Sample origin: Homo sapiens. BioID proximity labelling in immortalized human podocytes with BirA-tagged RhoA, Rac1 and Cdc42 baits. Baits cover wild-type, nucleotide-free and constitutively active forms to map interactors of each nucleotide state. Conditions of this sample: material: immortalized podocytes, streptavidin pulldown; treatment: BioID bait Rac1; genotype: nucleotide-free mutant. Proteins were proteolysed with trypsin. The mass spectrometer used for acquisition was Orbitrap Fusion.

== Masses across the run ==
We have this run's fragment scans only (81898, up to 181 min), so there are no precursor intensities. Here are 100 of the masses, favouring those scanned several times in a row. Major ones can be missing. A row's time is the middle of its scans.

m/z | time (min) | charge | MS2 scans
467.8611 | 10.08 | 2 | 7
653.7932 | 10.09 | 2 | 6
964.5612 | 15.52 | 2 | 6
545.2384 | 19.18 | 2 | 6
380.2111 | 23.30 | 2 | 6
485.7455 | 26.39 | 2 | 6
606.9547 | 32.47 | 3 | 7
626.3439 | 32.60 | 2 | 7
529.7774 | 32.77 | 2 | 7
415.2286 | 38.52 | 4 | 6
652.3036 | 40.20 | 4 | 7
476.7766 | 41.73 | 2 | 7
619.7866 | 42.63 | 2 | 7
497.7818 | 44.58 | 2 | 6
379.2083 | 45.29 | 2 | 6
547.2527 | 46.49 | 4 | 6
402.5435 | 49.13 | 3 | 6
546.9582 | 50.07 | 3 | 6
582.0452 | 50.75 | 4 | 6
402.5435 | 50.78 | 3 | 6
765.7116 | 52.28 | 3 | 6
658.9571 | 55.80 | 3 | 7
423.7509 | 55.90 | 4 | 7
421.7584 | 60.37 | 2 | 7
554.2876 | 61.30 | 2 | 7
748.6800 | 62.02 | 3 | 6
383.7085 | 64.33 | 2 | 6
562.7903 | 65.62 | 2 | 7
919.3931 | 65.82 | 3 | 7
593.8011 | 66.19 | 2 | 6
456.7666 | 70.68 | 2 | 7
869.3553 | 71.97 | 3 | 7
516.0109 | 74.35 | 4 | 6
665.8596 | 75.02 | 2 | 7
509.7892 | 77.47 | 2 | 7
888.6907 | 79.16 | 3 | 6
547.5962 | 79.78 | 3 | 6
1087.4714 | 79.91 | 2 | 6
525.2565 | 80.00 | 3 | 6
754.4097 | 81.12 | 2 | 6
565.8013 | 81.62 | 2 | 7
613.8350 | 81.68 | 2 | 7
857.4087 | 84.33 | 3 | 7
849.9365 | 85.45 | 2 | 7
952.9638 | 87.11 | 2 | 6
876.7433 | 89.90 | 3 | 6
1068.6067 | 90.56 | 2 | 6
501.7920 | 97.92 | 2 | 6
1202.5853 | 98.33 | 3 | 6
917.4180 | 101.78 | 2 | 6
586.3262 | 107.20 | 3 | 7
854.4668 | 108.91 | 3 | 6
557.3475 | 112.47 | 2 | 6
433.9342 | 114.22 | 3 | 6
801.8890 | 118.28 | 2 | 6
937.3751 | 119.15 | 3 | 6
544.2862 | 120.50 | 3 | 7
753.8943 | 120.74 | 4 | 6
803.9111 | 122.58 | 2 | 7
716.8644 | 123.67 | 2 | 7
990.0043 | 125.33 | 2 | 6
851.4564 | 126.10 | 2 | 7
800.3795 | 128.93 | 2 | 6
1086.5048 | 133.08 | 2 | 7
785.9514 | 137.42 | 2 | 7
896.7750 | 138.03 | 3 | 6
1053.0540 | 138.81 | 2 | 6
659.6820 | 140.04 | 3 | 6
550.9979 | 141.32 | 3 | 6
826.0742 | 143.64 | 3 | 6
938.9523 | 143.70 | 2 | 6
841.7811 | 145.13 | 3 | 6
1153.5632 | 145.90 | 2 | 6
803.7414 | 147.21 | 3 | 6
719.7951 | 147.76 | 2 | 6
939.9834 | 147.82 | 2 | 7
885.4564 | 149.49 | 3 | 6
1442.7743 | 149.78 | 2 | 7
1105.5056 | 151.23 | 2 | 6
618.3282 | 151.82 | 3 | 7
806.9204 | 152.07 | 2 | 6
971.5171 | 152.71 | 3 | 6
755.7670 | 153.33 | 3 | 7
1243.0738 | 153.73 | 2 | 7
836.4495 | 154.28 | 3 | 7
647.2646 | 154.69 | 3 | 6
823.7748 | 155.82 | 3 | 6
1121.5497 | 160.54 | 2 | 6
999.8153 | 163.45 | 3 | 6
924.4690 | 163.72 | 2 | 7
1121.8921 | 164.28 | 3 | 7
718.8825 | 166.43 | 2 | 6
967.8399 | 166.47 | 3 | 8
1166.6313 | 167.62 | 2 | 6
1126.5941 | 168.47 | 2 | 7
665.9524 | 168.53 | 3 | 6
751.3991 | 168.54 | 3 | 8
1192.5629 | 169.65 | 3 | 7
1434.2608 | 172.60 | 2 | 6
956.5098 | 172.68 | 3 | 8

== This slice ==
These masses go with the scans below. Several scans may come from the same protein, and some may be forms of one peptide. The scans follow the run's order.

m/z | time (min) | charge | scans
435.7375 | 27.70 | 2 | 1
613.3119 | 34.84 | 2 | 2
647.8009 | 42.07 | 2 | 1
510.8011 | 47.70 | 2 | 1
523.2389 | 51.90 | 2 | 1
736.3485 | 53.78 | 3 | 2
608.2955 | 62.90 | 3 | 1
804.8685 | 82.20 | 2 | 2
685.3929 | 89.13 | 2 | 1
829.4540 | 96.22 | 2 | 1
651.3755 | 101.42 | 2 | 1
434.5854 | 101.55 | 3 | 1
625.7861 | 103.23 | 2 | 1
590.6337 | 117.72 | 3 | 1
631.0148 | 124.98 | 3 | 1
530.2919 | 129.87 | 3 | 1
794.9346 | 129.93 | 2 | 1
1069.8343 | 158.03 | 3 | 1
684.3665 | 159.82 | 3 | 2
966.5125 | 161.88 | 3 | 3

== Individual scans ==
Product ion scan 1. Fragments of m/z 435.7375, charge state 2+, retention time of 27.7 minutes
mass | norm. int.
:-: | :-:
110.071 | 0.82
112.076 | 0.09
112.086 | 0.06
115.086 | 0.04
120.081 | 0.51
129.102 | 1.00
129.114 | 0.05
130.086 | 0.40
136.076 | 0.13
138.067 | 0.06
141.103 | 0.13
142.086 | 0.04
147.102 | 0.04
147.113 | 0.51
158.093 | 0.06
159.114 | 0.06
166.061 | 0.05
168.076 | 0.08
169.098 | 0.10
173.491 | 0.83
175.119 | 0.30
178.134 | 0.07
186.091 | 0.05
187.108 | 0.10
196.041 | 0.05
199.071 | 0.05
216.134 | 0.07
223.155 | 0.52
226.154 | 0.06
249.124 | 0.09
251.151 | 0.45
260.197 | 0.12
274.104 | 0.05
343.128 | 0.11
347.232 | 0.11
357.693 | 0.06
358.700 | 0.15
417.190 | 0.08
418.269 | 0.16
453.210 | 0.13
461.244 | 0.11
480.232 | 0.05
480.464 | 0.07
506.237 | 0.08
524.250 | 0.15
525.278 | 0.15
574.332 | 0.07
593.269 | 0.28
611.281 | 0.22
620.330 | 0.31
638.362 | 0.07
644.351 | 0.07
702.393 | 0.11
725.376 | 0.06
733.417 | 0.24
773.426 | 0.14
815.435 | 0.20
Best candidate: HLSDASIK (99%)
From: A-kinase anchor protein 17A (AKAP17A, Q02040)
Peak annotations: immonium H = 110.071 | y1-H2O = 129.102 | y1-NH3 = 130.086 | y1 = 147.113 | a2 = 223.155 | b2 = 251.151 | y2 = 260.197 | int. SDA = 274.104 | y3 = 347.232 | y7-NH3²⁺ = 358.700 | y4 = 418.269 | b4 = 453.210 | b5-H2O = 506.237 | b5 = 524.250 | b6-H2O = 593.269 | b6 = 611.281 | y6 = 620.330 | y7 = 733.417

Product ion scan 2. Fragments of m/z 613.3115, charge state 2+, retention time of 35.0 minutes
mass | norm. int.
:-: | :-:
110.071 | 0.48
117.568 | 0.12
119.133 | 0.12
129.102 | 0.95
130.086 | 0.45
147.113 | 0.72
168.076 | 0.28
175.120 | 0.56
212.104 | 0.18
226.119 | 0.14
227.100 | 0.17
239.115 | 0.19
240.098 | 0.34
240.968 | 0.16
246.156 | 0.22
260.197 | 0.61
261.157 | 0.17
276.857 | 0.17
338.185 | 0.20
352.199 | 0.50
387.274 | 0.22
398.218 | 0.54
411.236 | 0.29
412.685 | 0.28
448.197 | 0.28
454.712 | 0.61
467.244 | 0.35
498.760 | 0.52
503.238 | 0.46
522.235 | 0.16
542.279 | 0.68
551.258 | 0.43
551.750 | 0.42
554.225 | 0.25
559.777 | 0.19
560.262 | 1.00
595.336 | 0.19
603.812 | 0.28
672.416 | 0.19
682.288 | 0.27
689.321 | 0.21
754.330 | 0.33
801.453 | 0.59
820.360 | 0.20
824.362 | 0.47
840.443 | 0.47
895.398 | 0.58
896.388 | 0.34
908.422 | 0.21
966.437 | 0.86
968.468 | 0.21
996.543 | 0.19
Best candidate: N(deam)ATHEQAAAALK (95%)
From: Disks large homolog 3 (DLG3, Q92796)
Peak annotations: immonium H = 110.071 | y1-H2O = 129.102 | y1-NH3 = 130.086 | y1 = 147.113 | y2 = 260.197 | b8²⁺ = 412.685 | b9²⁺ = 448.197 | b5 = 554.225 | y7 = 672.416 | b6 = 682.288 | y8 = 801.453 | b8 = 824.362 | b9 = 895.398 | b10 = 966.437

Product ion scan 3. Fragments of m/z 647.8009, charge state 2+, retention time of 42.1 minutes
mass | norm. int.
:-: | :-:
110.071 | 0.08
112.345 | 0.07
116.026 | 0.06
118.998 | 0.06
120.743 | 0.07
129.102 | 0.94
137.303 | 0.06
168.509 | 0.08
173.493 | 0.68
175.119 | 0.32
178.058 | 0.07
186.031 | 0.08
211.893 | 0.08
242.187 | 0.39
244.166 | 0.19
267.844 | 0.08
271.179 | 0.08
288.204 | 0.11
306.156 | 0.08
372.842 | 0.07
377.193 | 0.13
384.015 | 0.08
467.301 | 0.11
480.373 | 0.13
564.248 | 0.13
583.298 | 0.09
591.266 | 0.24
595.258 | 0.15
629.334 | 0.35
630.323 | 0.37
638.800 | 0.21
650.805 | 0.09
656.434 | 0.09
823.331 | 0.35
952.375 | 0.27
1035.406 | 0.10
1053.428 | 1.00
Best candidate: LKTEGSDLC(cm)DR (99%)
From: Dolichyl-diphosphooligosaccharide--protein glycosyltransferase subunit 1 (RPN1, P04843)
Peak annotations: y1 = 175.119 | b2 = 242.187 | y4 = 564.248 | y10²⁺ = 591.266 | p-H2O²⁺ = 638.800 | y7 = 823.331 | y8 = 952.375 | y9-H2O = 1035.406 | y9 = 1053.428

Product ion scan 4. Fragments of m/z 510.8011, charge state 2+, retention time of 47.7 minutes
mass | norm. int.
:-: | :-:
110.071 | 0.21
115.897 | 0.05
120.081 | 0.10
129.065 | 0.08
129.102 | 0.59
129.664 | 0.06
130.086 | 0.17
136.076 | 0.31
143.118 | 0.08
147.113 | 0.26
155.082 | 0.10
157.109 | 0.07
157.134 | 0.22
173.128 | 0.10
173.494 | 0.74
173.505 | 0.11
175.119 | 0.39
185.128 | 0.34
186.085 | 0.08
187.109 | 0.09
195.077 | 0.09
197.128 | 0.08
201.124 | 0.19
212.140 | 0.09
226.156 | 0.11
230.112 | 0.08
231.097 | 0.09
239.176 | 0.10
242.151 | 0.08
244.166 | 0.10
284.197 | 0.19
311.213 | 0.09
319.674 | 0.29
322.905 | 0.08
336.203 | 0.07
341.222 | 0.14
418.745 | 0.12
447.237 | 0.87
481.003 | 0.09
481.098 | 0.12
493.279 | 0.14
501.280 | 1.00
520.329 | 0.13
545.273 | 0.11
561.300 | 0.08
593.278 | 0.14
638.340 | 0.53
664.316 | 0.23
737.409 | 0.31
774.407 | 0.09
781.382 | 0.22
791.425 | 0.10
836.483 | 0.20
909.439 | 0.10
Best candidate: ALVVHPGTAR (99%)
From: Syntaxin-4 (STX4, Q12846)
Peak annotations: immonium H = 110.071 | y1-H2O = 157.109 | a2 = 157.134 | y1 = 175.119 | b2 = 185.128 | b3 = 284.197 | y6²⁺ = 319.674 | int. VVH = 336.203 | y8²⁺ = 418.745 | y5 = 501.280 | b5 = 520.329 | y6 = 638.340 | y7 = 737.409 | y8 = 836.483

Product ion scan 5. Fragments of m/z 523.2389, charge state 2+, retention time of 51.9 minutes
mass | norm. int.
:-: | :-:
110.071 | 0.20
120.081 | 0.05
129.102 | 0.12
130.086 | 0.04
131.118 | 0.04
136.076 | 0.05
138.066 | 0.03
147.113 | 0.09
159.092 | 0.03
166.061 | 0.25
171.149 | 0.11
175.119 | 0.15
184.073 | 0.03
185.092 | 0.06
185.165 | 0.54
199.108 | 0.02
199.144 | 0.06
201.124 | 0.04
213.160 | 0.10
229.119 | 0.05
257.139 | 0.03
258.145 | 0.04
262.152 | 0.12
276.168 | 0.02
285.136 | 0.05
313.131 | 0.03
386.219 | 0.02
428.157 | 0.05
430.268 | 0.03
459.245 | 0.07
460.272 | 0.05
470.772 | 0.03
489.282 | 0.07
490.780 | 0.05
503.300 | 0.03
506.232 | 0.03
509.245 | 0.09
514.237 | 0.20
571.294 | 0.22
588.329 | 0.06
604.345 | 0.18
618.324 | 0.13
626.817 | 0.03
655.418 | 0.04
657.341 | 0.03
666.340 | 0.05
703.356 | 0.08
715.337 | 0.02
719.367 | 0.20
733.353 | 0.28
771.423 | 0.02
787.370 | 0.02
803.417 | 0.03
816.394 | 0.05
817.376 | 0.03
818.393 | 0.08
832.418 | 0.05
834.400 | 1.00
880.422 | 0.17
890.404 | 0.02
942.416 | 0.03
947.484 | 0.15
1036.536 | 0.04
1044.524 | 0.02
Best candidate: (fo)-HFDETVNR (85%)
From: Dolichyl-diphosphooligosaccharide--protein glycosyltransferase subunit 1 (RPN1, P04843)
Peak annotations: immonium H = 110.071 | immonium F = 120.081 | a1 = 138.066 | b1 = 166.061 | y1 = 175.119 | a2 = 285.136 | b2 = 313.131 | b3 = 428.157 | y4 = 489.282 | p-H2O²⁺ = 514.237 | y5 = 618.324 | y6-H2O = 715.337 | y6 = 733.353 | y7 = 880.422

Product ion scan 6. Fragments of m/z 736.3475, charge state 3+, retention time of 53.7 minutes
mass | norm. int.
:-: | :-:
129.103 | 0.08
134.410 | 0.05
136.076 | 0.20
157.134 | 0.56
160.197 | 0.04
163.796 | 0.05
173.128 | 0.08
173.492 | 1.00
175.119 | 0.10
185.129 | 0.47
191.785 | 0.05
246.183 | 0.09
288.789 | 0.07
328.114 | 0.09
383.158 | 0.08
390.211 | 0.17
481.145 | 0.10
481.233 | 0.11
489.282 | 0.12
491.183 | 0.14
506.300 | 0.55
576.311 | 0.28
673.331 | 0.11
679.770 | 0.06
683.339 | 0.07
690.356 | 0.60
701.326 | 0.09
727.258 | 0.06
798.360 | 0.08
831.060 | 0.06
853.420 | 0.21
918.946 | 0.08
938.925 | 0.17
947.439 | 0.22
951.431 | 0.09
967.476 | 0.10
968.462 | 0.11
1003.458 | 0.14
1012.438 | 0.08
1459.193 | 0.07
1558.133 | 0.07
Best candidate: AIEPQKEEADENYNSVNTR (99%)
From: Syntaxin-4 (STX4, Q12846)
Peak annotations: immonium Y = 136.076 | a2 = 157.134 | y1 = 175.119 | b2 = 185.129 | y3 = 390.211 | y4 = 489.282 | y5 = 576.311 | y6-NH3 = 673.331 | int. PQKEEA = 683.339 | y6 = 690.356 | y7 = 853.420 | y16-NH3²⁺ = 938.925 | y16²⁺ = 947.439 | y8 = 967.476 | y17-NH3²⁺ = 1003.458

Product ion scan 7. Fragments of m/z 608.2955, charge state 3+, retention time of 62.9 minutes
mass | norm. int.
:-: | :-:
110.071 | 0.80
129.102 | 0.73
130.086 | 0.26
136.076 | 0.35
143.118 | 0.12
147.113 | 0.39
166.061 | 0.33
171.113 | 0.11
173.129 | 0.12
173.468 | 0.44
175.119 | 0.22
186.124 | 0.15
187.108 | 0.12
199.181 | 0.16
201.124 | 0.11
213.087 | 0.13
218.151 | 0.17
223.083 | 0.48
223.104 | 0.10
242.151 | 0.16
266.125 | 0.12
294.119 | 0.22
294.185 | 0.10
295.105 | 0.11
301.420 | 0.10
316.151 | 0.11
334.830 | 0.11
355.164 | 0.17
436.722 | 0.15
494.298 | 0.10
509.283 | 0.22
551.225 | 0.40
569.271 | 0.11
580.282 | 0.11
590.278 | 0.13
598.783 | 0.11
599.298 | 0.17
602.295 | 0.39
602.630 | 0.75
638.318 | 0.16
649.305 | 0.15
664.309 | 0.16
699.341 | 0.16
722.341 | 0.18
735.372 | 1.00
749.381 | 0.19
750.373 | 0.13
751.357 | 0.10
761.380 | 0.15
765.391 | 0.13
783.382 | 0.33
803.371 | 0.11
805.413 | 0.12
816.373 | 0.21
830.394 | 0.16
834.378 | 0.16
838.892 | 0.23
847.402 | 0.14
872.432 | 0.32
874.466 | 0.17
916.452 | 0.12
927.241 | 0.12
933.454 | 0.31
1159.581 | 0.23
Best candidate: (fo)-HGAGAEISTVHPEQYAK (80%)
From: Phosphatidylinositol 5-phosphate 4-kinase type-2 gamma (PIP4K2C, Q8TBX8), if the peptide is right
Peak annotations: immonium H = 110.071 | y1-H2O = 129.102 | y1-NH3 = 130.086 | immonium Y = 136.076 | y1 = 147.113 | b1 = 166.061 | y2-NH3 = 201.124 | y2 = 218.151 | b2 = 223.083 | a3 = 266.125 | b3 = 294.119 | int. PEQ = 355.164 | y7²⁺ = 436.722 | y4 = 509.283 | b6 = 551.225 | p-H2O³⁺ = 602.295 | p-NH3³⁺ = 602.630 | y5 = 638.318 | b7 = 664.309 | y6 = 735.372 | y14²⁺ = 765.391 | b15²⁺ = 803.371 | b9-H2O = 834.378 | b16²⁺ = 838.892 | y7 = 872.432 | b10-H2O = 933.454 | y10 = 1159.581

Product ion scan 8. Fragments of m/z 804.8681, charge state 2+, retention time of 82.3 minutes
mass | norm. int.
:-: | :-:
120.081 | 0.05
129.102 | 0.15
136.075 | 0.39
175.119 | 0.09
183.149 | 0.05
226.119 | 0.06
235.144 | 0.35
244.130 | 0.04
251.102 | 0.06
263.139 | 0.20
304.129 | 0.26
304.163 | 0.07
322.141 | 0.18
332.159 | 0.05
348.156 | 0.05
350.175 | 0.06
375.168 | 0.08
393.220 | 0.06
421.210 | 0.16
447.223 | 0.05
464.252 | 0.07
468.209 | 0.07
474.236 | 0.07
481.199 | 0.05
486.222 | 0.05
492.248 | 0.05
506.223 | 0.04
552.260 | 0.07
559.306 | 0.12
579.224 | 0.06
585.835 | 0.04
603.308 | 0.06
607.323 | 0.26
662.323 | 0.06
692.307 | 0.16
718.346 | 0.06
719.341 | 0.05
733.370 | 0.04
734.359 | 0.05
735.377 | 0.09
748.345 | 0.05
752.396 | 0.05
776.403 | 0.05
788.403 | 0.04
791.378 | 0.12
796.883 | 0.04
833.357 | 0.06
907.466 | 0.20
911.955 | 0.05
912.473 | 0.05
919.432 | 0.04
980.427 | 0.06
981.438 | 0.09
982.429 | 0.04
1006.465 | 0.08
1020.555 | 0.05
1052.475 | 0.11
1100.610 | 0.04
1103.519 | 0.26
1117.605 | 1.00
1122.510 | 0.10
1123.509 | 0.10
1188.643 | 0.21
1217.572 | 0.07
Best candidate: YVENPSQVLNC(cm)ER (99%)
From: Nuclear pore complex protein Nup155 (NUP155, O75694)
Peak annotations: immonium Y = 136.075 | y1 = 175.119 | a2 = 235.144 | b2 = 263.139 | y2 = 304.163 | b4 = 506.223 | y9²⁺ = 552.260 | y4 = 579.224 | y5 = 692.307 | y6 = 791.378 | y7 = 919.432 | y8 = 1006.465 | y9 = 1103.519 | y10 = 1217.572
Further peaks fit a co-eluting peptide: ASYVAPLTAQPATYR/2 at m/z 804.92, with b3 = 322.141 | b4 = 421.210 | b5 = 492.248 | y5 = 607.323 | y6 = 735.377 | y8 = 907.466 | y9 = 1020.555 | y10 = 1117.605 | y11 = 1188.643

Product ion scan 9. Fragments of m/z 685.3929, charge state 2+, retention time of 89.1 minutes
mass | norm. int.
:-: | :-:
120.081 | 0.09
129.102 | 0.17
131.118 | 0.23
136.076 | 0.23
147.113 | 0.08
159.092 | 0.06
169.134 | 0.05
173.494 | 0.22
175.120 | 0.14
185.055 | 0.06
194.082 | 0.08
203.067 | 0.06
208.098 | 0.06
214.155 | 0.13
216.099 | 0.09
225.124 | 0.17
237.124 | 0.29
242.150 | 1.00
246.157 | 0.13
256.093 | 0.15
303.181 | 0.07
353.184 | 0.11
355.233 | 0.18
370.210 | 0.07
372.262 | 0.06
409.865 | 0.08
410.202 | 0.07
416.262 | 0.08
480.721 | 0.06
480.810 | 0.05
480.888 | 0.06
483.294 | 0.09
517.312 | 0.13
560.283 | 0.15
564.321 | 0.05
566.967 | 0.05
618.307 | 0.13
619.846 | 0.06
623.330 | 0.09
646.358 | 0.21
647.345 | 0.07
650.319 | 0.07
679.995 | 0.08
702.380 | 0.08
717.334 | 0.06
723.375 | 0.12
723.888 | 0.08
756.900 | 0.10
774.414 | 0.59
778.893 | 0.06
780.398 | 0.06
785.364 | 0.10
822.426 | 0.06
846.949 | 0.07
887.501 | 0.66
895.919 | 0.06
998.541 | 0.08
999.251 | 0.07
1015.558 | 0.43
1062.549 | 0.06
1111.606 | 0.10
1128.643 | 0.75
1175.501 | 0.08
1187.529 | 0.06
Best candidate: IQLQIQETLQR (99%)
From: Nuclear pore complex protein Nup155 (NUP155, O75694)
Peak annotations: y1 = 175.120 | a2 = 214.155 | b2-NH3 = 225.124 | b2 = 242.150 | y2 = 303.181 | b3 = 355.233 | int. QLQ = 370.210 | y3 = 416.262 | b4 = 483.294 | y4 = 517.312 | y10-H2O²⁺ = 619.846 | y5 = 646.358 | y6 = 774.414 | y7 = 887.501 | y8-NH3 = 998.541 | y8 = 1015.558 | y9-NH3 = 1111.606 | y9 = 1128.643

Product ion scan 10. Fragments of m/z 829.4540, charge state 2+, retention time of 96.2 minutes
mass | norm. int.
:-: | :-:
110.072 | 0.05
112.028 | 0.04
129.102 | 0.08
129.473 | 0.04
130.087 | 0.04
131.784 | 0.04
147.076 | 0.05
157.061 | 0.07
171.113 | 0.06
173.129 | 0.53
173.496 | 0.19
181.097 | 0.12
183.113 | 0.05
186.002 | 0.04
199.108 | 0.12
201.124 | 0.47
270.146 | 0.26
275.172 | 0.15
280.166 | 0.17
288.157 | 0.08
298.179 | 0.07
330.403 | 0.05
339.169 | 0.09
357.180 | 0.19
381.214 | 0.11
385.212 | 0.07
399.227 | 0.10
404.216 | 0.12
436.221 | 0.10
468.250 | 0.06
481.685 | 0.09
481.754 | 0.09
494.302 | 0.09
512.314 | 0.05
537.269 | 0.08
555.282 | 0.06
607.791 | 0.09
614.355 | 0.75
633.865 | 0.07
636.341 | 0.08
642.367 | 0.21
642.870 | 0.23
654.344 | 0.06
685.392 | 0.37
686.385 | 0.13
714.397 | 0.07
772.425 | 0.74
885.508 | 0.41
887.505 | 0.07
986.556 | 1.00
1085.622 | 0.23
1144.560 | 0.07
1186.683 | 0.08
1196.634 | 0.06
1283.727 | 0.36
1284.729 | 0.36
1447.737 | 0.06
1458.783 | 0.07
Best candidate: SLSSPTVTLSAPLEGAK (99%)
From: E3 ubiquitin-protein ligase NEDD4-like (NEDD4L, Q96PU5)
Peak annotations: y1-H2O = 129.102 | y1-NH3 = 130.087 | int. PT-CO = 171.113 | a2 = 173.129 | int. PT-H2O = 181.097 | b2-H2O = 183.113 | int. PT = 199.108 | b2 = 201.124 | b3-H2O = 270.146 | y3 = 275.172 | int. PTV-H2O = 280.166 | b3 = 288.157 | int. PTV = 298.179 | b4-H2O = 357.180 | int. LSSP = 385.212 | int. PTVT = 399.227 | y4 = 404.216 | int. PLEGA = 468.250 | int. PTVTL = 512.314 | b6-H2O = 555.282 | y6 = 614.355 | y13²⁺ = 642.367 | y13²⁺ iso1 = 642.870 | b7-H2O = 654.344 | y7 = 685.392 | y8 = 772.425 | y9 = 885.508 | y10 = 986.556 | y11 = 1085.622 | y12 = 1186.683 | y13 = 1283.727 | y13 iso1 = 1284.729

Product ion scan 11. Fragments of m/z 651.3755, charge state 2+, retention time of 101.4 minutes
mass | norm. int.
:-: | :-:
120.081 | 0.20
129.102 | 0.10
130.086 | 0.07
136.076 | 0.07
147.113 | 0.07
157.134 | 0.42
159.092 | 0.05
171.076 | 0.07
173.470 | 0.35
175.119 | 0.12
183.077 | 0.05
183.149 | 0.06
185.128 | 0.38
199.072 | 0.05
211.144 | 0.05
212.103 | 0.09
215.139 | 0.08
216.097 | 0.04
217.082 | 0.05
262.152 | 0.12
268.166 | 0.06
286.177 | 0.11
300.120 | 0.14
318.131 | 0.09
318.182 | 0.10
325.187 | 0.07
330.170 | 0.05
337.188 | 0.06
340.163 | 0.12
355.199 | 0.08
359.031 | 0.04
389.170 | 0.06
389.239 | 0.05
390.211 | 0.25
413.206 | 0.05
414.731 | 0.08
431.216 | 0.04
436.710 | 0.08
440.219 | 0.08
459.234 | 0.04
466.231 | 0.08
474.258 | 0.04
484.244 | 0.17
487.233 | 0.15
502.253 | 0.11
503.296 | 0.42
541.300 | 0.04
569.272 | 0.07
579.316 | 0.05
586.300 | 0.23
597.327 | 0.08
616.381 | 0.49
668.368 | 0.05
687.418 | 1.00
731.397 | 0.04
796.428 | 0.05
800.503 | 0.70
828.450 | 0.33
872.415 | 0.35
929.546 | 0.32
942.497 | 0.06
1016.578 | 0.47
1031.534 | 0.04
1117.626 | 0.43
Best candidate: ALTSEIALLQSR (99%)
From: Dolichyl-diphosphooligosaccharide--protein glycosyltransferase subunit 1 (RPN1, P04843)
Peak annotations: a2 = 157.134 | y1 = 175.119 | b2 = 185.128 | int. SE-H2O = 199.072 | int. LT = 215.139 | int. QS = 216.097 | int. SE = 217.082 | y2 = 262.152 | b3-H2O = 268.166 | b3 = 286.177 | int. TSE-H2O = 300.120 | int. TSE = 318.131 | int. SEI = 330.170 | b4-H2O = 355.199 | y3 = 390.211 | int. LTSE = 431.216 | a5 = 474.258 | b5-H2O = 484.244 | b5 = 502.253 | y4 = 503.296 | b6-H2O = 597.327 | y5 = 616.381 | b7-H2O = 668.368 | y6 = 687.418 | y7 = 800.503 | y8 = 929.546 | y9 = 1016.578 | y10 = 1117.626

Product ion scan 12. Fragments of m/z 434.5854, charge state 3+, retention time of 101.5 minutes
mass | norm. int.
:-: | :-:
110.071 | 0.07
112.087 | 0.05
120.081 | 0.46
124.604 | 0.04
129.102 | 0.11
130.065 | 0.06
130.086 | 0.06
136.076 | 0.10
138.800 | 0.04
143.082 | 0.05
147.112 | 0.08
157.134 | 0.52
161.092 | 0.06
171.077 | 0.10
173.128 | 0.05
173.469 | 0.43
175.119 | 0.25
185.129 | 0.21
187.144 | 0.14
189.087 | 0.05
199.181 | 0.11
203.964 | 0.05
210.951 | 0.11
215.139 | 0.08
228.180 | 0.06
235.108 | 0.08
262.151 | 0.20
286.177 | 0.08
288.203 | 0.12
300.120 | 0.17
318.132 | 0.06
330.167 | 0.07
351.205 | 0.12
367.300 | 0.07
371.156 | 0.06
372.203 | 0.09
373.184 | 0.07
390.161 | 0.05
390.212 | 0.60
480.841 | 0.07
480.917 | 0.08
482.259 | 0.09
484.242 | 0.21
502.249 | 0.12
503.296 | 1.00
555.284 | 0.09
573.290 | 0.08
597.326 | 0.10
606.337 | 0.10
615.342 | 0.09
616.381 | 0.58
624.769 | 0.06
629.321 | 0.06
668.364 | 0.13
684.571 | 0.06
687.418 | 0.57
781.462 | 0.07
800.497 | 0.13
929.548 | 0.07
The same neutral mass as scan 11, at another charge and at about the same time. Recurring here: that scan's y1, y2, y3, y4, y5, y6, y7 and y8.
Best candidate: ALTSEIALLQSR (99%)
From: Dolichyl-diphosphooligosaccharide--protein glycosyltransferase subunit 1 (RPN1, P04843)
Peak annotations: immonium R-NH3 = 112.087 | a2 = 157.134 | int. TS-CO = 161.092 | int. TS-H2O = 171.077 | y1 = 175.119 | b2 = 185.129 | int. LT-CO = 187.144 | int. TS = 189.087 | int. LT = 215.139 | y2 = 262.151 | b3 = 286.177 | int. TSE-H2O = 300.120 | int. TSE = 318.132 | int. SEI = 330.167 | y3-H2O = 372.203 | y3-NH3 = 373.184 | y3 = 390.212 | b5-H2O = 484.242 | b5 = 502.249 | y4 = 503.296 | b6-H2O = 597.326 | b6 = 615.342 | y5 = 616.381 | b7-H2O = 668.364 | y6 = 687.418 | y7 = 800.497 | y8 = 929.548

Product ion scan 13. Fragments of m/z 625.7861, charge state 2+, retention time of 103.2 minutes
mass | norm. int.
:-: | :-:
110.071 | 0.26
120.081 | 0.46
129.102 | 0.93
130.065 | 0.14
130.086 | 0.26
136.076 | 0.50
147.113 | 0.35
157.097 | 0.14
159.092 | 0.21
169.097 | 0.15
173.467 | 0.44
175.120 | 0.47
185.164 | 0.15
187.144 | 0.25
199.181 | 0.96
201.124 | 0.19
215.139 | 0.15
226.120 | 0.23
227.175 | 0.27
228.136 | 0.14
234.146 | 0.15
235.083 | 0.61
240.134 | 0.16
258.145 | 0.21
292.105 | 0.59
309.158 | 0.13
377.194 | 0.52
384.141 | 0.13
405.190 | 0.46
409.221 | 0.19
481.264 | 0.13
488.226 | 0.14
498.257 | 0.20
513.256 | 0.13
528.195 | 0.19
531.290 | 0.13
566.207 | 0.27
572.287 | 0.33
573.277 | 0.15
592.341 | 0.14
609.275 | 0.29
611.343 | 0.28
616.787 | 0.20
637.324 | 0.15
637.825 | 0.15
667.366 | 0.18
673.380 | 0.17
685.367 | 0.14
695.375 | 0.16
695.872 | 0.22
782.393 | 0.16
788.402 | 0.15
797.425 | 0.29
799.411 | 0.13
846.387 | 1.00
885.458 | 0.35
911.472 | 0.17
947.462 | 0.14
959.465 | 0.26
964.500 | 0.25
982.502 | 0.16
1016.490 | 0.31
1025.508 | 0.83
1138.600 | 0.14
Best candidate: HN(-nh3)GIC(cm)IYFSR (75%)
From: Nuclear pore complex protein Nup155 (NUP155, O75694), if the peptide is right
Peak annotations: immonium H = 110.071 | immonium F = 120.081 | immonium Y = 136.076 | y1 = 175.120 | b2 = 235.083 | b3 = 292.105 | a4 = 377.194 | b4 = 405.190 | y3 = 409.221 | b5 = 566.207 | y4 = 572.287 | p-H2O²⁺ = 616.787 | y5-H2O = 667.366 | y5 = 685.367 | y6 = 846.387 | y7 = 959.465 | y8 = 1016.490

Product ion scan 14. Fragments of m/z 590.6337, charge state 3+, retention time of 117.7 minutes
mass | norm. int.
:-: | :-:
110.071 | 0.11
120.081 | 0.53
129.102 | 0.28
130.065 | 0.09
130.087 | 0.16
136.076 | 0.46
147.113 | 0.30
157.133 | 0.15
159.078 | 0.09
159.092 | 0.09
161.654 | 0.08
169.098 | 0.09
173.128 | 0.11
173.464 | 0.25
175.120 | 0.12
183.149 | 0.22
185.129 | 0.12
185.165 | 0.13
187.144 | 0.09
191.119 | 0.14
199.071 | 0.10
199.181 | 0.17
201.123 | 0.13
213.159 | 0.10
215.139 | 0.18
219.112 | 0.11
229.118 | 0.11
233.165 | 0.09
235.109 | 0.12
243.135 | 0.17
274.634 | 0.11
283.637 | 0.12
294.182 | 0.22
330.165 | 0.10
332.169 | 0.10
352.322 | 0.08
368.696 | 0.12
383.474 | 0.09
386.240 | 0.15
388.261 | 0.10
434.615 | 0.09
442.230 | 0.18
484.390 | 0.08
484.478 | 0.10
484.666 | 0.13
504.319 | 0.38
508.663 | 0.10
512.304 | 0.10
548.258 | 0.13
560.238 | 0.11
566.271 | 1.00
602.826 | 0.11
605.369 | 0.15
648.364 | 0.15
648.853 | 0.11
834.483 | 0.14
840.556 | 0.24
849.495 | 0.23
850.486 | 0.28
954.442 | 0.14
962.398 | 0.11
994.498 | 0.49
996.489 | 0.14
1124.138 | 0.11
Best candidate: HVNTNPLC(cm)DLTPIFK (99%)
From: Nuclear pore complex protein Nup50 (NUP50, Q9UKX7)
Peak annotations: immonium H = 110.071 | immonium F = 120.081 | y1-H2O = 129.102 | y1-NH3 = 130.087 | y1 = 147.113 | b5-H2O²⁺ = 274.634 | b5²⁺ = 283.637 | y2 = 294.182 | int. DLT = 330.165 | b6²⁺ = 332.169 | y4 = 504.319 | b5-H2O = 548.258 | b5 = 566.271 | y10²⁺ = 602.826 | y5 = 605.369 | y8 = 994.498

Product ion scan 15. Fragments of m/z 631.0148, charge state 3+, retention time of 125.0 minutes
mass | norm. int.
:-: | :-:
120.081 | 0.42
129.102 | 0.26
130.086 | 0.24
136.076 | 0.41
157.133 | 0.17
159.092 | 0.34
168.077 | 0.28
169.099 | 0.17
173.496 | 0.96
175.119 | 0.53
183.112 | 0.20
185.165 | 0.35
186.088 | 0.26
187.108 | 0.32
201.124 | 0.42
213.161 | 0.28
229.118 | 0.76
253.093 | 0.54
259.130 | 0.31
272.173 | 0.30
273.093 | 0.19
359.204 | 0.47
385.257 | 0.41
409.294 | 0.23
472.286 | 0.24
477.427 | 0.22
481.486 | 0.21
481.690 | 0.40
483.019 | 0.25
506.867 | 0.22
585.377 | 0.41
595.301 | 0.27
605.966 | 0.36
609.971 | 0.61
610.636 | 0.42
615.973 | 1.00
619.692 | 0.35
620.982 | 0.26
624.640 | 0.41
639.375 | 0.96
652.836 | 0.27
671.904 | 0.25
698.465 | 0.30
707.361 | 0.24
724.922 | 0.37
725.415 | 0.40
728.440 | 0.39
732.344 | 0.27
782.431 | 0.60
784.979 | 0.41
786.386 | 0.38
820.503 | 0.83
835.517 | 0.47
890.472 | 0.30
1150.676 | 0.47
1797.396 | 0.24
Best candidate: LDVDGQIDSIHLLLSPR (99%)
From: Autophagy-related protein 2 homolog B (ATG2B, Q96BY7)
Peak annotations: y1 = 175.119 | a2 = 201.124 | b2 = 229.118 | y2 = 272.173 | y3 = 359.204 | y4 = 472.286 | y5 = 585.377 | y6 = 698.465 | y13²⁺ = 724.922 | y14²⁺ = 782.431 | y7 = 835.517 | y10 = 1150.676

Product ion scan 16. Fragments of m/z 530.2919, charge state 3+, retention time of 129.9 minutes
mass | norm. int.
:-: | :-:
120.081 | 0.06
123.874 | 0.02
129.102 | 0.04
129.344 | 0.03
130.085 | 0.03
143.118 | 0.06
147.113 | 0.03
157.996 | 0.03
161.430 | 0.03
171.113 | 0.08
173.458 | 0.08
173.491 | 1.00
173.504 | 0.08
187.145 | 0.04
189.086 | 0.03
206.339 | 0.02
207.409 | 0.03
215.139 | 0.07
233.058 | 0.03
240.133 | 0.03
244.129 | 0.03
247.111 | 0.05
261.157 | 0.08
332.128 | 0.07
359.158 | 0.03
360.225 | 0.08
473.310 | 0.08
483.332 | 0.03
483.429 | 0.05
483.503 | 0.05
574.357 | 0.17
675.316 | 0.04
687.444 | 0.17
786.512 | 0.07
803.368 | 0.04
Best candidate: VAC(cm)ITEQVLTLVNK (99%)
From: Dolichyl-diphosphooligosaccharide--protein glycosyltransferase subunit 1 (RPN1, P04843)
Peak annotations: y1-H2O = 129.102 | y1-NH3 = 130.085 | a2 = 143.118 | y1 = 147.113 | b2 = 171.113 | y2-NH3 = 244.129 | y2 = 261.157 | b3 = 332.128 | int. TEQ = 359.158 | y3 = 360.225 | y4 = 473.310 | y5 = 574.357 | y6 = 687.444 | y7 = 786.512 | b7 = 803.368

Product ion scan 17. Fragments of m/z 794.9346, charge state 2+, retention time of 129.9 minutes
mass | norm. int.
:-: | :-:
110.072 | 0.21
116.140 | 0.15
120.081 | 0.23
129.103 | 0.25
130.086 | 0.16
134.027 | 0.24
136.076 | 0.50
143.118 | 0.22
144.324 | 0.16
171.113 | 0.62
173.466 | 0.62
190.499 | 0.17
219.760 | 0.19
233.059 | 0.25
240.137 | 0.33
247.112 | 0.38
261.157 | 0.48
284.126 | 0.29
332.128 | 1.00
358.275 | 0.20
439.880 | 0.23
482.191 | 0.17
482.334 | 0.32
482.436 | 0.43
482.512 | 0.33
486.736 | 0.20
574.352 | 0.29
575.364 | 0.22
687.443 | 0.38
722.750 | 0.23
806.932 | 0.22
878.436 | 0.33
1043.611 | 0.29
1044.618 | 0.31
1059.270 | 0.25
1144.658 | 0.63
Same neutral mass as scan 16, at another charge and at about the same time. Shared peaks include that scan's b2, b3, y2, y5 and y6.
Best candidate: VAC(cm)ITEQVLTLVNK (99%)
From: Dolichyl-diphosphooligosaccharide--protein glycosyltransferase subunit 1 (RPN1, P04843)
Peak annotations: y1-H2O = 129.103 | y1-NH3 = 130.086 | a2 = 143.118 | b2 = 171.113 | y2 = 261.157 | b3 = 332.128 | y5 = 574.352 | y6 = 687.443 | y9 = 1043.611 | y9 iso1 = 1044.618 | y10 = 1144.658

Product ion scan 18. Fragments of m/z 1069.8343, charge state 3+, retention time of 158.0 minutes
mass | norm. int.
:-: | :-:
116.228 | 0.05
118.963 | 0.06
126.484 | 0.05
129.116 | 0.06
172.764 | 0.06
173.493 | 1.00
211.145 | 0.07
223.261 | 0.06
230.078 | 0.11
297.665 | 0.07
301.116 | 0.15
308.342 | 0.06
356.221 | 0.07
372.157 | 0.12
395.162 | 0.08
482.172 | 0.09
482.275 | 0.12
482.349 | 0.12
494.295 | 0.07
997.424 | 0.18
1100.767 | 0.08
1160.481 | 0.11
Best candidate: DNAAVDGISLHLQDIC(cm)PLLYSTDDAIC(cm)SK at M+1 (60%)
From: Nuclear pore complex protein Nup155 (NUP155, O75694), if the peptide is right
Peak annotations: b2 = 230.078 | b3 = 301.116 | b4 = 372.157 | y3 = 395.162 | y9 = 997.424 | y10 = 1160.481

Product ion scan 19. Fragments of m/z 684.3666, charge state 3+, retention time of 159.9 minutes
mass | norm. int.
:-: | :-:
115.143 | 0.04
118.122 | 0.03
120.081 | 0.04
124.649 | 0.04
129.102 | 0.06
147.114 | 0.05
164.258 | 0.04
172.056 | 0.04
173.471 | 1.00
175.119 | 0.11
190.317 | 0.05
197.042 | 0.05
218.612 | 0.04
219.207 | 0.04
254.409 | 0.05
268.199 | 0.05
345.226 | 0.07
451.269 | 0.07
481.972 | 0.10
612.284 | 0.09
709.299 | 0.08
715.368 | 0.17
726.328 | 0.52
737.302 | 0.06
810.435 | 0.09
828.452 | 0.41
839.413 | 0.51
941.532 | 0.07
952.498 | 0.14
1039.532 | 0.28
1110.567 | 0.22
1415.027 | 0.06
Best candidate: DKELTGALIASLINC(cm)YIR (99%)
From: Nuclear pore complex protein Nup155 (NUP155, O75694)
Peak annotations: y1 = 175.119 | y3 = 451.269 | y4 = 612.284 | y5-NH3 = 709.299 | b7 = 715.368 | y5 = 726.328 | b8-H2O = 810.435 | b8 = 828.452 | y6 = 839.413 | b9 = 941.532 | y7 = 952.498 | y8 = 1039.532 | y9 = 1110.567

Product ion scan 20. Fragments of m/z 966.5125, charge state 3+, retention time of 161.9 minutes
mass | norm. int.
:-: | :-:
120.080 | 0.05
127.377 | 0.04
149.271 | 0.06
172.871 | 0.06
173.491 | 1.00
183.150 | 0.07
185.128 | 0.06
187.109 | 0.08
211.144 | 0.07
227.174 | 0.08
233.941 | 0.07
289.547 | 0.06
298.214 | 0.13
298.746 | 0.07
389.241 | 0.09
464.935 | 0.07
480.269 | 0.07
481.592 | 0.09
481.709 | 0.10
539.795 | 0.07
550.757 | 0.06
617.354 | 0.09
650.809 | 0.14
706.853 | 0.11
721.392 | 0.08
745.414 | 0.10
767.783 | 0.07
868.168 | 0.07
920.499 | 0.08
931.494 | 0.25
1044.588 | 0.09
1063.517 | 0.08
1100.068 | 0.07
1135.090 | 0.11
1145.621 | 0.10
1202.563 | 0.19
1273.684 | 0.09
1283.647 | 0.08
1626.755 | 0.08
Best candidate: LAIIHC(cm)AGYSDPILVQTLWQDIIEK (90%)
From: Nuclear pore complex protein Nup155 (NUP155, O75694)
Peak annotations: b2 = 185.128 | b3 = 298.214 | y3 = 389.241 | y5 = 617.354 | b13²⁺ = 706.853 | y6 = 745.414 | y7 = 931.494 | y8 = 1044.588 | y9 = 1145.621 | b11 = 1202.563 | y10 = 1273.684

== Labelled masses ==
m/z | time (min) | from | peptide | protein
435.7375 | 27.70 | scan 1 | HLSDASIK | AKAP17A
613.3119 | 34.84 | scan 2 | N(deam)ATHEQAAAALK | DLG3
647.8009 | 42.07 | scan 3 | LKTEGSDLC(cm)DR | RPN1
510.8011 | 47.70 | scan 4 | ALVVHPGTAR | STX4
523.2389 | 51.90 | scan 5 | (fo)-HFDETVNR | RPN1
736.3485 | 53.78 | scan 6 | AIEPQKEEADENYNSVNTR | STX4
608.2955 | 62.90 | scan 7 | (fo)-HGAGAEISTVHPEQYAK (uncertain) | PIP4K2C, if the peptide is right
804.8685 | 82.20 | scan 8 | YVENPSQVLNC(cm)ER | NUP155
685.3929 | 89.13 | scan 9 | IQLQIQETLQR | NUP155
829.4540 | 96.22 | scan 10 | SLSSPTVTLSAPLEGAK | NEDD4L
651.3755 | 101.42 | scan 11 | ALTSEIALLQSR | RPN1
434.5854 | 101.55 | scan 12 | ALTSEIALLQSR | RPN1
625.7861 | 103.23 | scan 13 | HN(-nh3)GIC(cm)IYFSR (uncertain) | NUP155, if the peptide is right
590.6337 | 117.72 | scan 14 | HVNTNPLC(cm)DLTPIFK | NUP50
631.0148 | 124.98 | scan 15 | LDVDGQIDSIHLLLSPR | ATG2B
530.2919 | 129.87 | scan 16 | VAC(cm)ITEQVLTLVNK | RPN1
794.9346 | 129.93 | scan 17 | VAC(cm)ITEQVLTLVNK | RPN1
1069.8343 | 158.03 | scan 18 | DNAAVDGISLHLQDIC(cm)PLLYSTDDAIC(cm)SK at M+1 (uncertain) | NUP155, if the peptide is right
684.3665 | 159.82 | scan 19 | DKELTGALIASLINC(cm)YIR | NUP155
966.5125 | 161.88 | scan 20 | LAIIHC(cm)AGYSDPILVQTLWQDIIEK | NUP155

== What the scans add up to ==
- Scans 3, 5, 11, 12, 16 and 17: 4 peptides of Dolichyl-diphosphooligosaccharide--protein glycosyltransferase subunit 1 (RPN1, P04843). These scans cover residues 475-488, 495-502 and 525-547 of its 607 residues.
- Scans 4 and 6: 2 peptides of Syntaxin-4 (STX4, Q12846). These scans cover residues 24-33 and 103-121 of its 297 residues.
- Scans 8, 9, 19 and 20: 4 peptides of Nuclear pore complex protein Nup155 (NUP155, O75694). These scans cover residues 830-847, 1153-1163, 1203-1227 and 1334-1346 of its 1391 residues. Scans 13 and 18 may belong here too.